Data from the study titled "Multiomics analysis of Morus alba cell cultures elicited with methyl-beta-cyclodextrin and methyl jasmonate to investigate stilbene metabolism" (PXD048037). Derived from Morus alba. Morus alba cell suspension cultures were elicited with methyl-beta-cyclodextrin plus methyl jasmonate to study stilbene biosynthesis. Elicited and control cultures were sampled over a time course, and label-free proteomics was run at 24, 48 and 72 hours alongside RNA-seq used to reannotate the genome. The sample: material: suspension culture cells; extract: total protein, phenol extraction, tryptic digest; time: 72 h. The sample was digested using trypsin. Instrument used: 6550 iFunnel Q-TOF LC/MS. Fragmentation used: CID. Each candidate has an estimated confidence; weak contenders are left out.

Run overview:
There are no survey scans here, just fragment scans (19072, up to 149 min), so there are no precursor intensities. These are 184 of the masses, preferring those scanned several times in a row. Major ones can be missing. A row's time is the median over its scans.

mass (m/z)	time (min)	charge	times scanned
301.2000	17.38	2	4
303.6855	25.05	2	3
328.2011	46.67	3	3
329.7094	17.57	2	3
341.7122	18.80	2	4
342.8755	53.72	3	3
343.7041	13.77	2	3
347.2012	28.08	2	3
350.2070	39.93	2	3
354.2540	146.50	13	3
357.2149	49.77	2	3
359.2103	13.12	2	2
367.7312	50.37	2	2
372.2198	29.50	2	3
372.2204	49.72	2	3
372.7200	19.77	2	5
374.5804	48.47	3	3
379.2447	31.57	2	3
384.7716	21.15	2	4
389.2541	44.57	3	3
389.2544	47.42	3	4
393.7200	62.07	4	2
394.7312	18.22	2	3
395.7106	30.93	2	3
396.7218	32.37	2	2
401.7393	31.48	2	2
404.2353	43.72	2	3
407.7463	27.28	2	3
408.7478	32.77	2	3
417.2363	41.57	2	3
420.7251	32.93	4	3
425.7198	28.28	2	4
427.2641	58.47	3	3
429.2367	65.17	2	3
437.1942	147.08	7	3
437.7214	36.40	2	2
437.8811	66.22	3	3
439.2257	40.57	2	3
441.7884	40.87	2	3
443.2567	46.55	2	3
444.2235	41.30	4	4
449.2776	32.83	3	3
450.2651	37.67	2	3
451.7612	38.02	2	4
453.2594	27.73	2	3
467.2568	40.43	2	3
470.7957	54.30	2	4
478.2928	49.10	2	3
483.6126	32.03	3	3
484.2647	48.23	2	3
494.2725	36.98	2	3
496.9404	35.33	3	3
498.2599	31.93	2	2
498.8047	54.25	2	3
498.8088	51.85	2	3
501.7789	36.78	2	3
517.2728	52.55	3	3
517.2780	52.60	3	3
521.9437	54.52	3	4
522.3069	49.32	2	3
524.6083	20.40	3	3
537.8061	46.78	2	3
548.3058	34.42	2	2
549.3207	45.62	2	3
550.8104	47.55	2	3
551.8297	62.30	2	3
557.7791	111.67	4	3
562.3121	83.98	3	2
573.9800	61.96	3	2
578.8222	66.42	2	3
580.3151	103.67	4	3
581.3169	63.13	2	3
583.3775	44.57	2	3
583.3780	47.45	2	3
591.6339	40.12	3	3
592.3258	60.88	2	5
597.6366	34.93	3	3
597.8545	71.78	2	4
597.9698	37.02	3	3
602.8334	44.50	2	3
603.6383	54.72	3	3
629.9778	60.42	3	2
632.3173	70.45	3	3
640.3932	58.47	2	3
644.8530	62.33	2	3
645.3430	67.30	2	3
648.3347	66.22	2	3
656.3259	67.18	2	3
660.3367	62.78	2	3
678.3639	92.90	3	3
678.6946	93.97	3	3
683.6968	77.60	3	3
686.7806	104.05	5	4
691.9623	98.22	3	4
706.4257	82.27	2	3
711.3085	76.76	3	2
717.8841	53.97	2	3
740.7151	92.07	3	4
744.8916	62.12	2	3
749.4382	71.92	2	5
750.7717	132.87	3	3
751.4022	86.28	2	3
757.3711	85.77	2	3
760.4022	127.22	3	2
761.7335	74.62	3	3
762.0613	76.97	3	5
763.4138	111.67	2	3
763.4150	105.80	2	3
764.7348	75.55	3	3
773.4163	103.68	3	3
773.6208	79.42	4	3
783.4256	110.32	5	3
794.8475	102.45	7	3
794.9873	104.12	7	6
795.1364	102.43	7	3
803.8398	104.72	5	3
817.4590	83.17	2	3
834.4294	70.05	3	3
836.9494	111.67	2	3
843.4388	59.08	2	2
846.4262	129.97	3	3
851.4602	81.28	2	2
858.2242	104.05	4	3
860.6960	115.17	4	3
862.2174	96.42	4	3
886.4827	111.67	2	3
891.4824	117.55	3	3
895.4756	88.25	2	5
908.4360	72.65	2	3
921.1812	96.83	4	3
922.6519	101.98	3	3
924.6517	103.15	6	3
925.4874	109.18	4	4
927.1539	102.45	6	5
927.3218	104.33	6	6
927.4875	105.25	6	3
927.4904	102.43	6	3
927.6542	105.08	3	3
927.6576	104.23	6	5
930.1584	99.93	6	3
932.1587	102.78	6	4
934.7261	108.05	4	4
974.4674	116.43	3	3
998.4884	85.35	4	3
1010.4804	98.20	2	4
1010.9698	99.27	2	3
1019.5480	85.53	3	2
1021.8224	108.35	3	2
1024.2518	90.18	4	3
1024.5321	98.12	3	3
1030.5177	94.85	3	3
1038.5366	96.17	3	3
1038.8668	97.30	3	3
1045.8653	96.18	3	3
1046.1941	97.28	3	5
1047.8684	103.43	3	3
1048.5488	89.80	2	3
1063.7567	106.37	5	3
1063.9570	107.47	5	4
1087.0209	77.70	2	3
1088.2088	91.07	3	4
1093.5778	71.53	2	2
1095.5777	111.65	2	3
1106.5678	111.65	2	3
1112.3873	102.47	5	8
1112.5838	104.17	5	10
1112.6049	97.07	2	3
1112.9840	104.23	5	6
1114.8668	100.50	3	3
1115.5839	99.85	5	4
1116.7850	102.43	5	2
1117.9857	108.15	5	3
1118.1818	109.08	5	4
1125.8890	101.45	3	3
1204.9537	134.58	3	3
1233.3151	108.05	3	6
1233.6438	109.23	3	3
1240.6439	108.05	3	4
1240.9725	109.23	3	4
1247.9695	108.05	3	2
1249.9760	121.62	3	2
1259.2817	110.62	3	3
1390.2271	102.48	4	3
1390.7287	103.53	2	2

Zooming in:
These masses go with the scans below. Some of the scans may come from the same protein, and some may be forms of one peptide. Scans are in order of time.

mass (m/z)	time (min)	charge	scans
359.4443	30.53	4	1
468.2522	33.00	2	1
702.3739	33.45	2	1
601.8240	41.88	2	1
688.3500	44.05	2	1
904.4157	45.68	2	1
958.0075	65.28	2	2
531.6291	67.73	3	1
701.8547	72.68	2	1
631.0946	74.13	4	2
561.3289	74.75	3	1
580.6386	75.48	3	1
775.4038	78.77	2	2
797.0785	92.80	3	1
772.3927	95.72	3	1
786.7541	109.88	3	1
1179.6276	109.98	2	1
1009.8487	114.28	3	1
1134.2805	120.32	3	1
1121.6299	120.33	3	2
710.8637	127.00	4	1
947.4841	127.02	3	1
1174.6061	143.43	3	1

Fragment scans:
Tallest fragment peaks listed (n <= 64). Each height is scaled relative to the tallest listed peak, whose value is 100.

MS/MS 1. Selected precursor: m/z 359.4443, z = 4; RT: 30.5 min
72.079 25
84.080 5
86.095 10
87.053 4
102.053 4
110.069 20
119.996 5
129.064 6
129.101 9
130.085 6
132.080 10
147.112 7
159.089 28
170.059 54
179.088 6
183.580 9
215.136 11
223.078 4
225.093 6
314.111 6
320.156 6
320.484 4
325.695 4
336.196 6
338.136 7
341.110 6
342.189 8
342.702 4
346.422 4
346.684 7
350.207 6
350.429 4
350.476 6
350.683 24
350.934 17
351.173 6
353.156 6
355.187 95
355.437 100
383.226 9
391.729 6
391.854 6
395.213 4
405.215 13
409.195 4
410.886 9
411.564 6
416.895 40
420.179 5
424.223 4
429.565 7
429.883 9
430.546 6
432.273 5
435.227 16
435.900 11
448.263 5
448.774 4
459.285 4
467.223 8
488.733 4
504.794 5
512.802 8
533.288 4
Hits: no confident match

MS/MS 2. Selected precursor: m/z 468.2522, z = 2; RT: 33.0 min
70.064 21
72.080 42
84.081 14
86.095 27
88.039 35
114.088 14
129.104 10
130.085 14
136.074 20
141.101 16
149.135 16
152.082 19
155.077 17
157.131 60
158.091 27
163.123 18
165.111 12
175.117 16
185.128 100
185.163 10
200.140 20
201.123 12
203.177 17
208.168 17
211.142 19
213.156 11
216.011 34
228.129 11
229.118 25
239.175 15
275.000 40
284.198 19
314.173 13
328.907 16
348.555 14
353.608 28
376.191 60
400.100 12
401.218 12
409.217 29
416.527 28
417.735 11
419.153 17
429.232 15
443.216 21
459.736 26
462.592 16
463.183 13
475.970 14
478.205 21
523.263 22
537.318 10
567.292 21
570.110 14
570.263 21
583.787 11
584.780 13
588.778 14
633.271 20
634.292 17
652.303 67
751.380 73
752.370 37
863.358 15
Hits:
#1 ALVENSFR (98%)
Source protein: Large proline-rich protein BAG6 (L484_011666, W9RF91, Morus notabilis)
What each peak is: 72.08 = immonium V, 86.10 = immonium L/I, 157.13 = a2+, 158.09 = y1-NH3+, 175.12 = y1+, 185.13 = b2+, 284.20 = b3+, 376.19 = y6++, 409.22 = y3+, 459.74 = precursor-NH3++, 523.26 = y4+, 634.29 = y5-H2O+, 652.30 = y5+, 751.38 = y6+

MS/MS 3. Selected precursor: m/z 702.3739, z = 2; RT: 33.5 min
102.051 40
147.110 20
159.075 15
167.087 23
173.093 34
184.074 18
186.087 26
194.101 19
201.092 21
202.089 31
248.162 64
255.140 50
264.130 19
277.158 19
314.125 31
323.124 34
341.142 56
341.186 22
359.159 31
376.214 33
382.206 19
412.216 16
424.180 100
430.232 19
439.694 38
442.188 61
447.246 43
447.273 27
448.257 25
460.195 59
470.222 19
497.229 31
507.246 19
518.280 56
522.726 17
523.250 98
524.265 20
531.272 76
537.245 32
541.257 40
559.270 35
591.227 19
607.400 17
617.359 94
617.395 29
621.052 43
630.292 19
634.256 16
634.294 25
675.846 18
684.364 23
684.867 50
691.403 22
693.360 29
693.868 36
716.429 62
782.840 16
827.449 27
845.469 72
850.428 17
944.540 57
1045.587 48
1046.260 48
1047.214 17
Hits:
#1 EAGTTVEVVAAQTK (99%)
Source protein: Triosephosphate isomerase, cytosolic (L484_010743, W9S728, Morus notabilis)
What each peak is: 147.11 = y1+, 173.09 = a2+, 248.16 = y2+, 341.14 = b4-H2O+, 359.16 = b4+, 376.21 = y3+, 430.23 = y4-NH3+, 442.19 = b5-H2O+, 460.20 = b5+, 531.27 = a6+, 541.26 = b6-H2O+, 559.27 = b6+, 617.36 = y6+, 693.36 = precursor-H2O++, 693.87 = precursor-NH3++, 716.43 = y7+, 827.45 = y8-H2O+, 845.47 = y8+, 944.54 = y9+, 1045.59 = y10+

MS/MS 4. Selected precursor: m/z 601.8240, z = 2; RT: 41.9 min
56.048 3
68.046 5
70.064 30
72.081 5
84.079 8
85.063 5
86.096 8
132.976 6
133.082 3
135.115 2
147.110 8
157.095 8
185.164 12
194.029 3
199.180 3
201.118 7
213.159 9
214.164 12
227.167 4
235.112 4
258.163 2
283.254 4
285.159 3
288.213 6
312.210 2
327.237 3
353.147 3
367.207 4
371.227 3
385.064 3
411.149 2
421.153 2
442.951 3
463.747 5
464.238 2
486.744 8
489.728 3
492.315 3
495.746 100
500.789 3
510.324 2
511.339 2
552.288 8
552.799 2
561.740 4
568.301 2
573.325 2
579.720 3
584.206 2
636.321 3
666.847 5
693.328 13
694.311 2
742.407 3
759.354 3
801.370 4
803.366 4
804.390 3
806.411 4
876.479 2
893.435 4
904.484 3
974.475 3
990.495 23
Hits:
#1 VLPSIGNEVM[+15.9949]K (99%)
Source protein: Prohibitin (L484_017655, W9S8G3, Morus notabilis)
What each peak is: 70.06 = immonium P, 72.08 = immonium V, 84.08 = immonium K-NH3, 86.10 = immonium L/I, 147.11 = y1+, 185.16 = a2+, 213.16 = b2+, 463.75 = y9-CH4SO++, 486.74 = y9-H2O++, 492.32 = b5-H2O+, 495.75 = y9++, 510.32 = b5+, 552.29 = y10++, 693.33 = y6+, 742.41 = y7-CH4SO+, 806.41 = y7+, 893.44 = y8+, 990.50 = y9+

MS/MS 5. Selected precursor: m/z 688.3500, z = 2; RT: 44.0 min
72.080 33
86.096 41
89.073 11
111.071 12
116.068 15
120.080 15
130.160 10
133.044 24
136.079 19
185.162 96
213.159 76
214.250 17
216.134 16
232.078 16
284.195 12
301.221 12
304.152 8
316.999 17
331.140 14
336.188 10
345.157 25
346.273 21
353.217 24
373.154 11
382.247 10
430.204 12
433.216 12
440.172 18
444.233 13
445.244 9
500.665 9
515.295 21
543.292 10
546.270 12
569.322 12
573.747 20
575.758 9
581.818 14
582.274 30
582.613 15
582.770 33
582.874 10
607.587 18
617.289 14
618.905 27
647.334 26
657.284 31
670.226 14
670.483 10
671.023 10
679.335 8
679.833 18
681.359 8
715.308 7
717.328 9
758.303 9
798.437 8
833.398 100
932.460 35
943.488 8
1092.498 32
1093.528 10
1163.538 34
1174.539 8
Hits:
#1 VIAC[+57.0215]VGETLEQ[+0.9840]R (95%)
Source protein: Triosephosphate isomerase, cytosolic (L484_010743, W9S728, Morus notabilis)
What each peak is: 72.08 = immonium V, 86.10 = immonium L/I, 133.04 = immonium C(cam), 185.16 = a2+, 213.16 = b2+, 284.20 = b3+, 331.14 = internal AC[+57.0215]V, 345.16 = internal IAC[+57.0215], 444.23 = b4+, 543.29 = b5+, 582.27 = y10++, 582.77 = y10++ isotope, 647.33 = y5+, 679.34 = precursor-H2O++, 679.83 = precursor-NH3++, 833.40 = y7+, 932.46 = y8+, 943.49 = b9+, 1092.50 = y9+, 1163.54 = y10+

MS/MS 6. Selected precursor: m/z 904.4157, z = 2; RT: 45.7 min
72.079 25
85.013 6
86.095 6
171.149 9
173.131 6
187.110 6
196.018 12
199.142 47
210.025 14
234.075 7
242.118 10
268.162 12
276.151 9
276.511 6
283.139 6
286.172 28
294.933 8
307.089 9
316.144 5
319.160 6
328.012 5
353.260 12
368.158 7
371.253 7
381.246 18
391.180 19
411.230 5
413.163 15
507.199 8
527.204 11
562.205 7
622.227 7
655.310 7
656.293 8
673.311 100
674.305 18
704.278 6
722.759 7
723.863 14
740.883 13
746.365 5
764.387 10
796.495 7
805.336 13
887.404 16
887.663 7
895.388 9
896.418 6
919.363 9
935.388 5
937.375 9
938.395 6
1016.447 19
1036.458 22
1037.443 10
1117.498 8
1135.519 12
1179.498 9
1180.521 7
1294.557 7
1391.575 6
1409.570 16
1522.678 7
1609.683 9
Hits:
#1 VVSIDDYEDVPANDEK (99%)
Source protein: Cysteine proteinase RD21a (L484_008884, W9RJD1, Morus notabilis)
What each peak is: 72.08 = immonium V, 86.10 = immonium L/I, 171.15 = a2+, 199.14 = b2+, 268.16 = b3-H2O+, 276.15 = y2+, 283.14 = internal PAN, 286.17 = b3+, 381.25 = b4-H2O+, 391.18 = y3+, 527.20 = internal PANDE, 655.31 = y6-H2O+, 656.29 = y6-NH3+, 673.31 = y6+, 805.34 = y14++, 887.40 = y8+, 895.39 = precursor-H2O++, 1016.45 = y9+, 1036.46 = b9+, 1117.50 = b10-H2O+, 1135.52 = b10+, 1179.50 = y10+, 1294.56 = y11+, 1391.58 = y12-H2O+, 1409.57 = y12+, 1522.68 = y13+, 1609.68 = y14+

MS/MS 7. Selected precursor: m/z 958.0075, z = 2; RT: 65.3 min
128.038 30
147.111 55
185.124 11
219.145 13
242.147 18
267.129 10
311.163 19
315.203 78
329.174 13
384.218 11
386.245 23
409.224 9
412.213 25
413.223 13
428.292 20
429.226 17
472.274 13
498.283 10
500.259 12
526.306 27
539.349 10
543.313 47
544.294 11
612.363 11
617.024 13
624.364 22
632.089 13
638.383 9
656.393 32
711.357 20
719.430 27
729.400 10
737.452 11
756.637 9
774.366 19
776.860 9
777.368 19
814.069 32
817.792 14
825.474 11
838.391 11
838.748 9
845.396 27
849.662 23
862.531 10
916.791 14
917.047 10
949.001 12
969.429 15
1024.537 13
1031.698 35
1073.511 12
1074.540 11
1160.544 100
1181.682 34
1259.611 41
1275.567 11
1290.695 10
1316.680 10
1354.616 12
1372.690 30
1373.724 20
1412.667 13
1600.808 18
Hits: none found

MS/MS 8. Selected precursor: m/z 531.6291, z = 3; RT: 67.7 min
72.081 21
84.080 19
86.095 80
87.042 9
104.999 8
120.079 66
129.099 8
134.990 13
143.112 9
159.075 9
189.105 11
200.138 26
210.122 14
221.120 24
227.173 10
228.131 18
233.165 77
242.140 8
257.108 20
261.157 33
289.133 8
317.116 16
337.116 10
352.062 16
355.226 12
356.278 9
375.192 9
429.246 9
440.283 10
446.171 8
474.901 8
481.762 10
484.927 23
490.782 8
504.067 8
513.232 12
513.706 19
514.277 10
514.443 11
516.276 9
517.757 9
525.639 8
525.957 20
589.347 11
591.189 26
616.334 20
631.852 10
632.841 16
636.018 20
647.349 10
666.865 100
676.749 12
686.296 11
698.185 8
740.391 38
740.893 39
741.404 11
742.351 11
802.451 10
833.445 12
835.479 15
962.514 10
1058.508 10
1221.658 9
Hits: none found

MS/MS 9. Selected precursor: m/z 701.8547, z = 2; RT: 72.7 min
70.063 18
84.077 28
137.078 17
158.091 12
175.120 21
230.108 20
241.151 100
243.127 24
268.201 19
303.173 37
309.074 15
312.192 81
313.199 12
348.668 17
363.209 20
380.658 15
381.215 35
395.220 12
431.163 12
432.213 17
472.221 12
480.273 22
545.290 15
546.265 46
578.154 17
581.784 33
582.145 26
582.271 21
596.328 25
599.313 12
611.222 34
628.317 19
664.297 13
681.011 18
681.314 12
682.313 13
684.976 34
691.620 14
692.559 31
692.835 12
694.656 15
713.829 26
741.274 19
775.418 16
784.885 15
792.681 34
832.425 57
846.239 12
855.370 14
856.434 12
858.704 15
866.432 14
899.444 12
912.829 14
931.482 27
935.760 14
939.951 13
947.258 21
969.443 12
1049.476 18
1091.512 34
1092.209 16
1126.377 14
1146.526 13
Hits:
#1 [+27.9949]-VIAC[+57.0215]VGETLEQR (85%)
#2 something else (15%)
Source protein: Triosephosphate isomerase, cytosolic (L484_010743, W9S728, Morus notabilis)
What each peak is: 158.09 = y1-NH3+, 175.12 = y1+, 241.15 = b2+, 303.17 = y2+, 312.19 = b3+, 432.21 = y3+, 472.22 = b4+, 546.27 = y9++, 581.78 = y10++, 628.32 = b6+, 692.84 = precursor-H2O++, 832.43 = y7+, 931.48 = y8+, 1091.51 = y9+

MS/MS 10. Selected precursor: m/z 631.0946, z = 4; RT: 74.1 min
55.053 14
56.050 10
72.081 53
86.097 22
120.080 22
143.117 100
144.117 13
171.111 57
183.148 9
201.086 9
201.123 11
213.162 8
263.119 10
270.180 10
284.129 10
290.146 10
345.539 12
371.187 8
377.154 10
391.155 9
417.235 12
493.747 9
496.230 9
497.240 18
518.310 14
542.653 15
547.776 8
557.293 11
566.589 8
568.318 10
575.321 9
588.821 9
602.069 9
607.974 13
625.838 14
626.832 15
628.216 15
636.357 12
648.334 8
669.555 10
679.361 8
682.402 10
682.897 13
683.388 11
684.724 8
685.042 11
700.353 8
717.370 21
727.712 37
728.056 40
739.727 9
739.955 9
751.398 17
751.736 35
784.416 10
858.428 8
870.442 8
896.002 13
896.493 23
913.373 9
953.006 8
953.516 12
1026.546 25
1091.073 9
Hits:
#1 AVVAQ[+0.9840]FNADQLLTDRPHVSALVR (65%)
#2 AVVAQFNADQLLTDRPHVSALVR via the M+1 peak (10%)
#3 something else (25%)
Deamidation and a 13C precursor both add about 1 Da.
Source protein: Prohibitin (L484_017655, W9S8G3, Morus notabilis), if the peptide is right
What each peak is (best match): 72.08 = immonium V, 86.10 = immonium L/I, 120.08 = immonium F, 143.12 = a2+, 171.11 = b2+, 201.09 = internal AQ[+0.9840], 270.18 = b3+, 345.54 = y9+++, 575.32 = y10++, 625.84 = y11++, 626.83 = precursor-NH3++++, 682.40 = y12++, 727.71 = y19+++, 751.40 = y20+++, 751.74 = y20+++ isotope, 784.42 = y21+++, 896.00 = y16++, 953.01 = y17++, 953.52 = y17++ isotope, 1026.55 = y18++, 1091.07 = y19++

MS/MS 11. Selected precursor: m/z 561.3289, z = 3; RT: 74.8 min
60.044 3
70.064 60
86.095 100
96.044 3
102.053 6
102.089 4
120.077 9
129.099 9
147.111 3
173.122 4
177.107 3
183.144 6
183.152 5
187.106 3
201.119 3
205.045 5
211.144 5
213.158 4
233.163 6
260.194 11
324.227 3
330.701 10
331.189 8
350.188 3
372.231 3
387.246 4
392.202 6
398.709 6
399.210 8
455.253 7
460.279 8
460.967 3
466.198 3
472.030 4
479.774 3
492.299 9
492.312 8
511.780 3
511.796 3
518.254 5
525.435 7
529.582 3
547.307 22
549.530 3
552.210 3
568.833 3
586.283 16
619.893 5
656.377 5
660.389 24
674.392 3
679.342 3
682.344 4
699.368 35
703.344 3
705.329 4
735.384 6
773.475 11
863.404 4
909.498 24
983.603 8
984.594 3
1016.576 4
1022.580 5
Hits:
#1 KAEQELPLILSAELK (99%)
Source protein: VOC domain-containing protein (L484_015849, W9RDZ4, Morus notabilis)
What each peak is: 60.04 = immonium S, 70.06 = immonium P, 86.10 = immonium L/I, 147.11 = y1+, 211.14 = internal LP, 260.19 = y2+, 324.23 = internal LPL, 330.70 = y6++, 350.19 = b6++, 387.25 = y7++, 398.71 = b7++, 455.25 = b8++, 460.28 = y4+, 492.31 = y9++, 511.80 = b9++, 547.31 = y5+, 586.28 = b5+, 660.39 = y6+, 682.34 = b6-NH3+, 699.37 = b6+, 773.48 = y7+, 909.50 = b8+, 983.60 = y9+, 1022.58 = b9+

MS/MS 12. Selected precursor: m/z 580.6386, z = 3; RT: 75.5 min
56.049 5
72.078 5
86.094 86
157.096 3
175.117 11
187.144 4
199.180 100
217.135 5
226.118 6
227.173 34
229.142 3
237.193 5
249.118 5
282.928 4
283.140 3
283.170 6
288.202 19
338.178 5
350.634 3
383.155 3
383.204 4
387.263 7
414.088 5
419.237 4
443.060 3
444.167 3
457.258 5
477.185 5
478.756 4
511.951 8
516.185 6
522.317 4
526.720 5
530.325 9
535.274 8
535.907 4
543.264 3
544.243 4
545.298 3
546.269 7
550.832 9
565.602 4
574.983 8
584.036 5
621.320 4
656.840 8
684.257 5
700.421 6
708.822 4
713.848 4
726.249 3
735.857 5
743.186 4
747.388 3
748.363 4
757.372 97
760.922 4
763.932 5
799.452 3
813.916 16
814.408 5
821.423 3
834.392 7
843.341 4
Hits:
#1 LISDATASAGMGLIELR, carrying a sodium ion in place of a proton (+21.982 Da) at an undetermined site (40%)
#2 something else (60%)
Source protein: Prohibitin (L484_017655, W9S8G3, Morus notabilis), if the peptide is right
What each peak is: 86.09 = immonium L/I, 175.12 = y1+, 199.18 = a2+, 227.17 = b2+, 288.20 = y2+, 530.33 = y4+, 700.42 = y6+, 713.85 = y14++, 748.36 = y15-H2O++, 757.37 = y15++, 813.92 = y16++, 834.39 = b9-H2O+

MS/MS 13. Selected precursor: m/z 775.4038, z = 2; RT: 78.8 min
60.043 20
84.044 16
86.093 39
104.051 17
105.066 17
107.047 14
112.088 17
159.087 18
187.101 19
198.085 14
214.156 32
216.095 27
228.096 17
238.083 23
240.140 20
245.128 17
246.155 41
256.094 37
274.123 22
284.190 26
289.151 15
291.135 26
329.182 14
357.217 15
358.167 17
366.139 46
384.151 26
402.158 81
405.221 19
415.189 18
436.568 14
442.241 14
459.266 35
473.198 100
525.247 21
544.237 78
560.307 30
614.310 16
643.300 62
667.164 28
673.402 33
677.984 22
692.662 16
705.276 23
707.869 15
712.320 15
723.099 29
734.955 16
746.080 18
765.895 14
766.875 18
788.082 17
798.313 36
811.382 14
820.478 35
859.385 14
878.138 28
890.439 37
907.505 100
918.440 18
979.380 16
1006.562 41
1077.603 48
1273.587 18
Hits:
#1 [+27.9949]-GSTQAAVSFLTNVAR (85%)
#2 something else (15%)
Source protein: Prohibitin (L484_017655, W9S8G3, Morus notabilis)
What each peak is: 84.04 = immonium Q-NH3, 112.09 = immonium R-NH3, 246.16 = y2+, 256.09 = b3-H2O+, 329.18 = internal LTN, 384.15 = b4-H2O+, 402.16 = b4+, 442.24 = y4-NH3+, 459.27 = y4+, 473.20 = b5+, 544.24 = b6+, 560.31 = y5+, 643.30 = b7+, 673.40 = y6+, 712.32 = b8-H2O+, 766.88 = precursor-NH3++, 820.48 = y7+, 859.39 = b9-H2O+, 907.51 = y8+, 1006.56 = y9+, 1077.60 = y10+

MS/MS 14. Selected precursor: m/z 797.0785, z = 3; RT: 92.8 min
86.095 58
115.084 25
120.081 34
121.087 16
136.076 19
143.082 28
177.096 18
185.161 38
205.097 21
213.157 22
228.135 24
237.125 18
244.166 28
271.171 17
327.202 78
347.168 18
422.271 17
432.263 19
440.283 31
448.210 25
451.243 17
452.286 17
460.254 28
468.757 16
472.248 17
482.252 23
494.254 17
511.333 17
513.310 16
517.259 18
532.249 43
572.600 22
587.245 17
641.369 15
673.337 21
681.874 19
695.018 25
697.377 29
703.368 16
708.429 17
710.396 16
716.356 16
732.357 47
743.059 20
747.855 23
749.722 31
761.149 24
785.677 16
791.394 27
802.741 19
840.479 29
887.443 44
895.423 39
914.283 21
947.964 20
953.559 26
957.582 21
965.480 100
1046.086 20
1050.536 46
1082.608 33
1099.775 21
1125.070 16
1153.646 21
Hits: none found

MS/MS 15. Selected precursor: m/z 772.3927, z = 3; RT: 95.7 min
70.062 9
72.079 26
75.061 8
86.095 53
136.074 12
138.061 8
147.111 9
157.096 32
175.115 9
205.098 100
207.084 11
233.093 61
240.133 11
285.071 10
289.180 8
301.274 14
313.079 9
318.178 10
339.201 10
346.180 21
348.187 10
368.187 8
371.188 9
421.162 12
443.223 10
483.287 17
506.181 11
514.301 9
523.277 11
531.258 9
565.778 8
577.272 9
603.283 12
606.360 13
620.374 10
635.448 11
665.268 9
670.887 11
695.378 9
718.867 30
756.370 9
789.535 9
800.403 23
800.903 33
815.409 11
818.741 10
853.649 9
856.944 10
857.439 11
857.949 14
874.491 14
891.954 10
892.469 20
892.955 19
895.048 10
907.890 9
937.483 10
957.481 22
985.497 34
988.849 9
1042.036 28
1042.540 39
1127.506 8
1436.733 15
Hits:
#1 TMLGEALYPLVDQLEHESAAK (90%)
Source protein: Polyadenylate-binding protein (L484_002253, W9SEC5, Morus notabilis)
What each peak is: 70.06 = immonium P, 72.08 = immonium V, 86.10 = immonium L/I, 136.07 = immonium Y, 147.11 = y1+, 205.10 = a2+, 233.09 = b2+, 318.18 = a3+, 346.18 = b3+, 603.28 = b6+, 718.87 = y13++, 800.40 = y14++, 800.90 = y14++ isotope, 856.94 = y15++, 857.44 = y15++ isotope, 892.47 = y16++, 985.50 = y18++, 1042.04 = y19++, 1042.54 = y19++ isotope, 1436.73 = y13+

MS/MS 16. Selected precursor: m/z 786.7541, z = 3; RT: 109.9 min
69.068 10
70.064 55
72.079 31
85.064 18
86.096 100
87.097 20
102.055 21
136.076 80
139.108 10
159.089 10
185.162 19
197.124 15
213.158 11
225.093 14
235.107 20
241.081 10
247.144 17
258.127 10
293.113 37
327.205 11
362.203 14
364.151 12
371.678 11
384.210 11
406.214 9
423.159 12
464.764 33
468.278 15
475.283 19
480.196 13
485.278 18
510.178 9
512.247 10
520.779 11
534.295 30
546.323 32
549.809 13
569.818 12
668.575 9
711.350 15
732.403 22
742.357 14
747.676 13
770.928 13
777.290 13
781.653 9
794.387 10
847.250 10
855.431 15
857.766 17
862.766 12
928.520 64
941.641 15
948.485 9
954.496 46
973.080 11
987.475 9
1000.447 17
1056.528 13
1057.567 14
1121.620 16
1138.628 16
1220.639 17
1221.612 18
Hits:
#1 VLNWDNIVLAYEPVWAIGTGK (99%)
Source protein: a variant or close relative of Triosephosphate isomerase, cytosolic (L484_010743, W9S728, Morus notabilis)
What each peak is: 70.06 = immonium P, 72.08 = immonium V, 86.10 = immonium L/I, 102.06 = immonium E, 136.08 = immonium Y, 159.09 = immonium W, 185.16 = a2+, 213.16 = b2+, 235.11 = internal AY, 293.11 = internal YE, 327.21 = b3+, 362.20 = y4+, 364.15 = internal AYE, 464.76 = y9++, 475.28 = y5+, 512.25 = internal EPVW, 520.78 = y10-NH3++, 546.32 = y6+, 732.40 = y7+, 742.36 = b6+, 855.43 = b7+, 928.52 = y9+, 954.50 = b8+, 1057.57 = y10+, 1121.62 = b10-NH3+, 1138.63 = b10+, 1220.64 = y11+

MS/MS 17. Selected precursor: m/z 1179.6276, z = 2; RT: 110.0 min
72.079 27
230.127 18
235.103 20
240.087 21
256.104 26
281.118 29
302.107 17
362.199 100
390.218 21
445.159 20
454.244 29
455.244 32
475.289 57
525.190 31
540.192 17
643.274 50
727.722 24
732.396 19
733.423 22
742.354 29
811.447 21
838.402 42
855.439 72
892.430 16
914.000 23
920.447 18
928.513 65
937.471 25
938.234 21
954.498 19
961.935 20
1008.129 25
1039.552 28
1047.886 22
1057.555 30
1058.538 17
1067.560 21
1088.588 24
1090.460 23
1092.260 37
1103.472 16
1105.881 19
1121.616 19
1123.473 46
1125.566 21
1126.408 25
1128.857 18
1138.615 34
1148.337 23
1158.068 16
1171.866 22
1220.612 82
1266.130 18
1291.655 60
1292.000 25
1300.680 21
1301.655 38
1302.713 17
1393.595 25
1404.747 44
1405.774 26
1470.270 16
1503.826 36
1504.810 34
Same neutral mass as scan 16, in a different charge state and at about the same time. The peaks in common include that scan's b8+, b10+, y4+, y5+, y7+, y9+, y10+ and y11+.
Hits:
#1 VLNWDNIVLAYEPVWAIGTGK (99%)
Source protein: a variant or close relative of Triosephosphate isomerase, cytosolic (L484_010743, W9S728, Morus notabilis)
What each peak is: 72.08 = immonium V, 362.20 = y4+, 454.24 = internal PVWA, 475.29 = y5+, 732.40 = y7+, 742.35 = b6+, 838.40 = b7-NH3+, 855.44 = b7+, 928.51 = y9+, 937.47 = b8-NH3+, 954.50 = b8+, 1039.55 = y10-H2O+, 1057.56 = y10+, 1067.56 = b9+, 1138.62 = b10+, 1220.61 = y11+, 1291.66 = y12+, 1301.66 = b11+, 1404.75 = y13+, 1503.83 = y14+

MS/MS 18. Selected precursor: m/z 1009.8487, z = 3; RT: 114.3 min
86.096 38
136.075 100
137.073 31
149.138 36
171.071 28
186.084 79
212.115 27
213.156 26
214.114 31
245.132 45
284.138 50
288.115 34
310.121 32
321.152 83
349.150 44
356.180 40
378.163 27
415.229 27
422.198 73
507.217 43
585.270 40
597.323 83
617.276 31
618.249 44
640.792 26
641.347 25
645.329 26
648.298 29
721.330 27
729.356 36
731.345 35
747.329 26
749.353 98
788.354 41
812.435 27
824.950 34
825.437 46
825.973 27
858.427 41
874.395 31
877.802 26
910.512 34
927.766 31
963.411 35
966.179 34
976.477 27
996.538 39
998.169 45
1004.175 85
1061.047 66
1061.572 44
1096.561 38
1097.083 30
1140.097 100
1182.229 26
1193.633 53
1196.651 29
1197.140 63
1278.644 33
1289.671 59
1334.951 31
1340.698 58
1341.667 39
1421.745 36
Hits:
#1 GGAYTGEISAEMLVNLDIPWVIIGHSER (99%)
Source protein: Triosephosphate isomerase, cytosolic (L484_010743, W9S728, Morus notabilis)
What each peak is: 86.10 = immonium L/I, 136.08 = immonium Y, 186.08 = b3+, 245.13 = internal ML, 284.14 = y5-H2O++, 288.12 = internal TGE, 349.15 = b4+, 507.22 = b6+, 585.27 = y5+, 597.32 = y10++, 618.25 = b7-H2O+, 731.35 = b8-H2O+, 749.35 = b8+, 824.95 = y14++, 910.51 = y8+, 996.54 = y17++, 1004.18 = precursor-NH3+++, 1061.05 = y18++, 1096.56 = y19++, 1140.10 = y20++, 1193.63 = y10+, 1196.65 = y21++, 1289.67 = y23++, 1421.75 = y12+

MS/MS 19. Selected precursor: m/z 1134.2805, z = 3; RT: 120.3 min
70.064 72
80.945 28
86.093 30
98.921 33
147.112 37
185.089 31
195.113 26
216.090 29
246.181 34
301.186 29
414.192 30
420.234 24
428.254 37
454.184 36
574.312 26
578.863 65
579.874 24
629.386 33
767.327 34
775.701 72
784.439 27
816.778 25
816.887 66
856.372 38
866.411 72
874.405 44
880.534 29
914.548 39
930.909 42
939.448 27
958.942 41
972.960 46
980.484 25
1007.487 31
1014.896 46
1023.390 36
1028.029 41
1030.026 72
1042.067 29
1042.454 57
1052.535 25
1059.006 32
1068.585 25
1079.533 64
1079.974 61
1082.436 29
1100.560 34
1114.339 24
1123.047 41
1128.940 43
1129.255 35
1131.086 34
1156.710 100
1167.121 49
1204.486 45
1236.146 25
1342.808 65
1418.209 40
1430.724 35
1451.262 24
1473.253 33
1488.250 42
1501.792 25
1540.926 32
Hits:
#1 IVNTLNEGQVPSQDVVEVVVSPPFVFLPLVK and a potassium ion in place of a proton (+37.956 Da), position not fixed by the fragments (40%)
#2 something else (60%)
Source protein: Triosephosphate isomerase, cytosolic (L484_010743, W9S728, Morus notabilis), if the peptide is right
What each peak is: 70.06 = immonium P, 147.11 = y1+, 246.18 = y2+, 428.25 = b4+, 578.86 = y10++, 1068.59 = b10+, 1156.71 = y10+, 1167.12 = y21++, 1342.81 = y12+, 1430.72 = y26++, 1540.93 = y14+

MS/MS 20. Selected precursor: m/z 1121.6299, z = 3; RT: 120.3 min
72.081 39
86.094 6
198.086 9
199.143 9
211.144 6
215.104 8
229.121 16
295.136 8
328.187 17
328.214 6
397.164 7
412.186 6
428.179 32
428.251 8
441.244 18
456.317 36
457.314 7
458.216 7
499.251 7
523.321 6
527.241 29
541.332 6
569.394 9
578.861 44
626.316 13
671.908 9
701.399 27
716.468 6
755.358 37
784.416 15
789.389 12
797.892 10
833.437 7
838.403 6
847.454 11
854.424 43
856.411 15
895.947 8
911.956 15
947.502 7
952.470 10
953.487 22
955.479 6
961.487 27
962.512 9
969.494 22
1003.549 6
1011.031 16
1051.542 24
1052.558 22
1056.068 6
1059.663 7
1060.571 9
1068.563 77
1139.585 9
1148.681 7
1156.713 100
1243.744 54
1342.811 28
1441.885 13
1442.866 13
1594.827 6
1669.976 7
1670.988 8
Hits:
#1 IVNTLNEGQVPSQDVVEVVVSPPFVFLPLVK (99%)
Source protein: Triosephosphate isomerase, cytosolic (L484_010743, W9S728, Morus notabilis)
What each peak is: 72.08 = immonium V, 86.09 = immonium L/I, 199.14 = internal VV, 211.14 = internal LP, 328.19 = internal VVE, 428.18 = internal PSQD, 428.25 = b4+, 456.32 = y4+, 523.32 = b5-H2O+, 527.24 = internal PSQDV, 541.33 = b5+, 569.39 = y5+, 578.86 = y10++, 626.32 = internal PSQDVV, 671.91 = y12++, 701.40 = internal PPFVFL, 716.47 = y6+, 784.42 = b7+, 952.47 = b9-NH3+, 969.49 = b9+, 1051.54 = b10-NH3+, 1059.66 = y9+, 1068.56 = b10+, 1156.71 = y10+, 1243.74 = y11+, 1342.81 = y12+, 1441.89 = y13+, 1594.83 = b15+, 1669.98 = y15+, 1670.99 = y15+ isotope

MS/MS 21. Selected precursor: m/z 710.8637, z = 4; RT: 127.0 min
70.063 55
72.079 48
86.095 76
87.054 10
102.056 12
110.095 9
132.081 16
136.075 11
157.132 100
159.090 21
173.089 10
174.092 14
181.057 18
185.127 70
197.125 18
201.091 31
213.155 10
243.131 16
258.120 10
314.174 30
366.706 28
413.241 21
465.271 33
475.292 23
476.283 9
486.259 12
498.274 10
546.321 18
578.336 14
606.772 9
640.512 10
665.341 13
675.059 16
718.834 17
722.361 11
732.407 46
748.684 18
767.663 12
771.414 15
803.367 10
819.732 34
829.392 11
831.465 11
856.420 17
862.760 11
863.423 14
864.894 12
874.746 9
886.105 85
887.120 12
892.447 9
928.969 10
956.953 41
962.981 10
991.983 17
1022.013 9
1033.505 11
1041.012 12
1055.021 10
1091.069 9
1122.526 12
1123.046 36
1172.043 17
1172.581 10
Hits:
#1 AIAELVSDWTNVVLAYEPVWAIGTGK with a potassium ion in place of a proton (+37.956 Da) (unlocalised) (40%)
#2 something else (60%)
Source protein: Triosephosphate isomerase, cytosolic (L484_010743, W9S728, Morus notabilis), if the peptide is right
What each peak is: 70.06 = immonium P, 72.08 = immonium V, 86.10 = immonium L/I, 87.05 = immonium N, 136.08 = immonium Y, 157.13 = a2+, 159.09 = immonium W, 173.09 = y4-NH3++, 185.13 = b2+, 366.71 = y7++, 475.29 = y5+, 546.32 = y6+, 732.41 = y7+, 831.47 = y8+, 1122.53 = y20++

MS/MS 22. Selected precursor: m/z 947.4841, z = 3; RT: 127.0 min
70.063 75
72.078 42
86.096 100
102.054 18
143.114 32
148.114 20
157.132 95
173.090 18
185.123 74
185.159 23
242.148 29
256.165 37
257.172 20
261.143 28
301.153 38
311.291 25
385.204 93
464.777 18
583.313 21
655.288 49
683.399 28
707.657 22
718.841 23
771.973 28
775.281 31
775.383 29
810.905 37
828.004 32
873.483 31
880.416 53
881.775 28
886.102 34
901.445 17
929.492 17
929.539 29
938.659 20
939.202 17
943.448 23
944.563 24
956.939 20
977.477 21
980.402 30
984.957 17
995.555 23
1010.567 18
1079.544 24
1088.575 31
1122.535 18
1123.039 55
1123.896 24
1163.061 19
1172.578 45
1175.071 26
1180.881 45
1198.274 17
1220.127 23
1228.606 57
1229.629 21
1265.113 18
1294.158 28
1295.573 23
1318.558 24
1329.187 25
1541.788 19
Hits: no peptide assigned

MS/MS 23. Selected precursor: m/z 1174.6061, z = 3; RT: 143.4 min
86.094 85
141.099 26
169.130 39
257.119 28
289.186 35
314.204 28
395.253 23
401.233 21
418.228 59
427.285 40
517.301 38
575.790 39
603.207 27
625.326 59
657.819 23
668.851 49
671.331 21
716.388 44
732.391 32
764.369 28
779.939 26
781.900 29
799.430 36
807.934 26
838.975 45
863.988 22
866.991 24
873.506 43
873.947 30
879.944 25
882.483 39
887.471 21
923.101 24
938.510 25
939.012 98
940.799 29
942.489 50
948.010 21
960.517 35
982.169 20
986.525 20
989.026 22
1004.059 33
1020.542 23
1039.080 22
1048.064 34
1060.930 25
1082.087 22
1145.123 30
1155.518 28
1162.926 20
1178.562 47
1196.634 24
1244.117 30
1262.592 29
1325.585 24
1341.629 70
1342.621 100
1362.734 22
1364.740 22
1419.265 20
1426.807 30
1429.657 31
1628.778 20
Hits:
#1 WTPVHTVESIVLSIISMLSSPNDESPANVEAAK (90%)
Source protein: E2 ubiquitin-conjugating enzyme (L484_025195, W9RUA6, Morus notabilis)
What each peak is: 86.09 = immonium L/I, 289.19 = y3+, 418.23 = y4+, 517.30 = y5+, 575.79 = b10++, 625.33 = b11++, 716.39 = b13-H2O++, 799.43 = y8+, 938.51 = b17-H2O++, 1004.06 = b18++, 1082.09 = b20-H2O++, 1196.63 = b22++, 1341.63 = y13+, 1342.62 = y13+ isotope, 1362.73 = b12+, 1628.78 = y16+

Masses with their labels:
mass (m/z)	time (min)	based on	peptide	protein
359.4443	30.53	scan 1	unassigned	-
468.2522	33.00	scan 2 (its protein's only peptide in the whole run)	ALVENSFR	Large proline-rich protein BAG6 (W9RF91) (rests on one peptide)
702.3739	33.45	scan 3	EAGTTVEVVAAQTK	Triosephosphate isomerase, cytosolic (W9S728)
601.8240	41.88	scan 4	VLPSIGNEVM[+15.9949]K	Prohibitin (W9S8G3)
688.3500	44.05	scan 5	VIAC[+57.0215]VGETLEQ[+0.9840]R	Triosephosphate isomerase, cytosolic (W9S728)
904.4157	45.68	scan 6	VVSIDDYEDVPANDEK	Cysteine proteinase RD21a (W9RJD1)
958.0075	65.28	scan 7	unassigned	-
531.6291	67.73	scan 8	unassigned	-
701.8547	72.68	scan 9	[+27.9949]-VIAC[+57.0215]VGETLEQR	Triosephosphate isomerase, cytosolic (W9S728)
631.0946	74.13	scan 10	AVVAQ[+0.9840]FNADQLLTDRPHVSALVR (uncertain)	Prohibitin (W9S8G3), if the peptide is right
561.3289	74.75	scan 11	KAEQELPLILSAELK	VOC domain-containing protein (W9RDZ4)
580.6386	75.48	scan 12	LISDATASAGMGLIELR with a sodium ion in place of a proton (+21.982 Da); the site is not settled (only a guess)	Prohibitin (W9S8G3), if the peptide is right
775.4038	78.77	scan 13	[+27.9949]-GSTQAAVSFLTNVAR	Prohibitin (W9S8G3)
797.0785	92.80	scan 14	unassigned	-
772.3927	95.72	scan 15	TMLGEALYPLVDQLEHESAAK	Polyadenylate-binding protein (W9SEC5)
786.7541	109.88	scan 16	VLNWDNIVLAYEPVWAIGTGK	a variant or close relative of Triosephosphate isomerase, cytosolic (W9S728)
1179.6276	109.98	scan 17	VLNWDNIVLAYEPVWAIGTGK	a variant or close relative of Triosephosphate isomerase, cytosolic (W9S728)
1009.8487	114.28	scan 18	GGAYTGEISAEMLVNLDIPWVIIGHSER	Triosephosphate isomerase, cytosolic (W9S728)
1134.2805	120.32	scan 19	IVNTLNEGQVPSQDVVEVVVSPPFVFLPLVK, carrying a potassium ion in place of a proton (+37.956 Da) at an undetermined site (only a guess)	Triosephosphate isomerase, cytosolic (W9S728), if the peptide is right
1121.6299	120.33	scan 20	IVNTLNEGQVPSQDVVEVVVSPPFVFLPLVK	Triosephosphate isomerase, cytosolic (W9S728)
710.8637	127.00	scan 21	AIAELVSDWTNVVLAYEPVWAIGTGK plus a potassium ion in place of a proton (+37.956 Da), site not determined (only a guess)	Triosephosphate isomerase, cytosolic (W9S728), if the peptide is right
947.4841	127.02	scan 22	unassigned	-
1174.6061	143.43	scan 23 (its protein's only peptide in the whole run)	WTPVHTVESIVLSIISMLSSPNDESPANVEAAK	E2 ubiquitin-conjugating enzyme (W9RUA6) (rests on one peptide)

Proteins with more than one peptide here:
- Scans 3, 5, 9, 16, 17, 18 and 20: 5 peptides of Triosephosphate isomerase, cytosolic (L484_010743, W9S728, Morus notabilis) or of its close relatives. Scans 19 and 21 may belong here too.
- Scans 4 and 13: 2 peptides of Prohibitin (L484_017655, W9S8G3, Morus notabilis). These scans cover residues 2-16 and 123-133 of its 279 residues. Scans 10 and 12 may belong here too.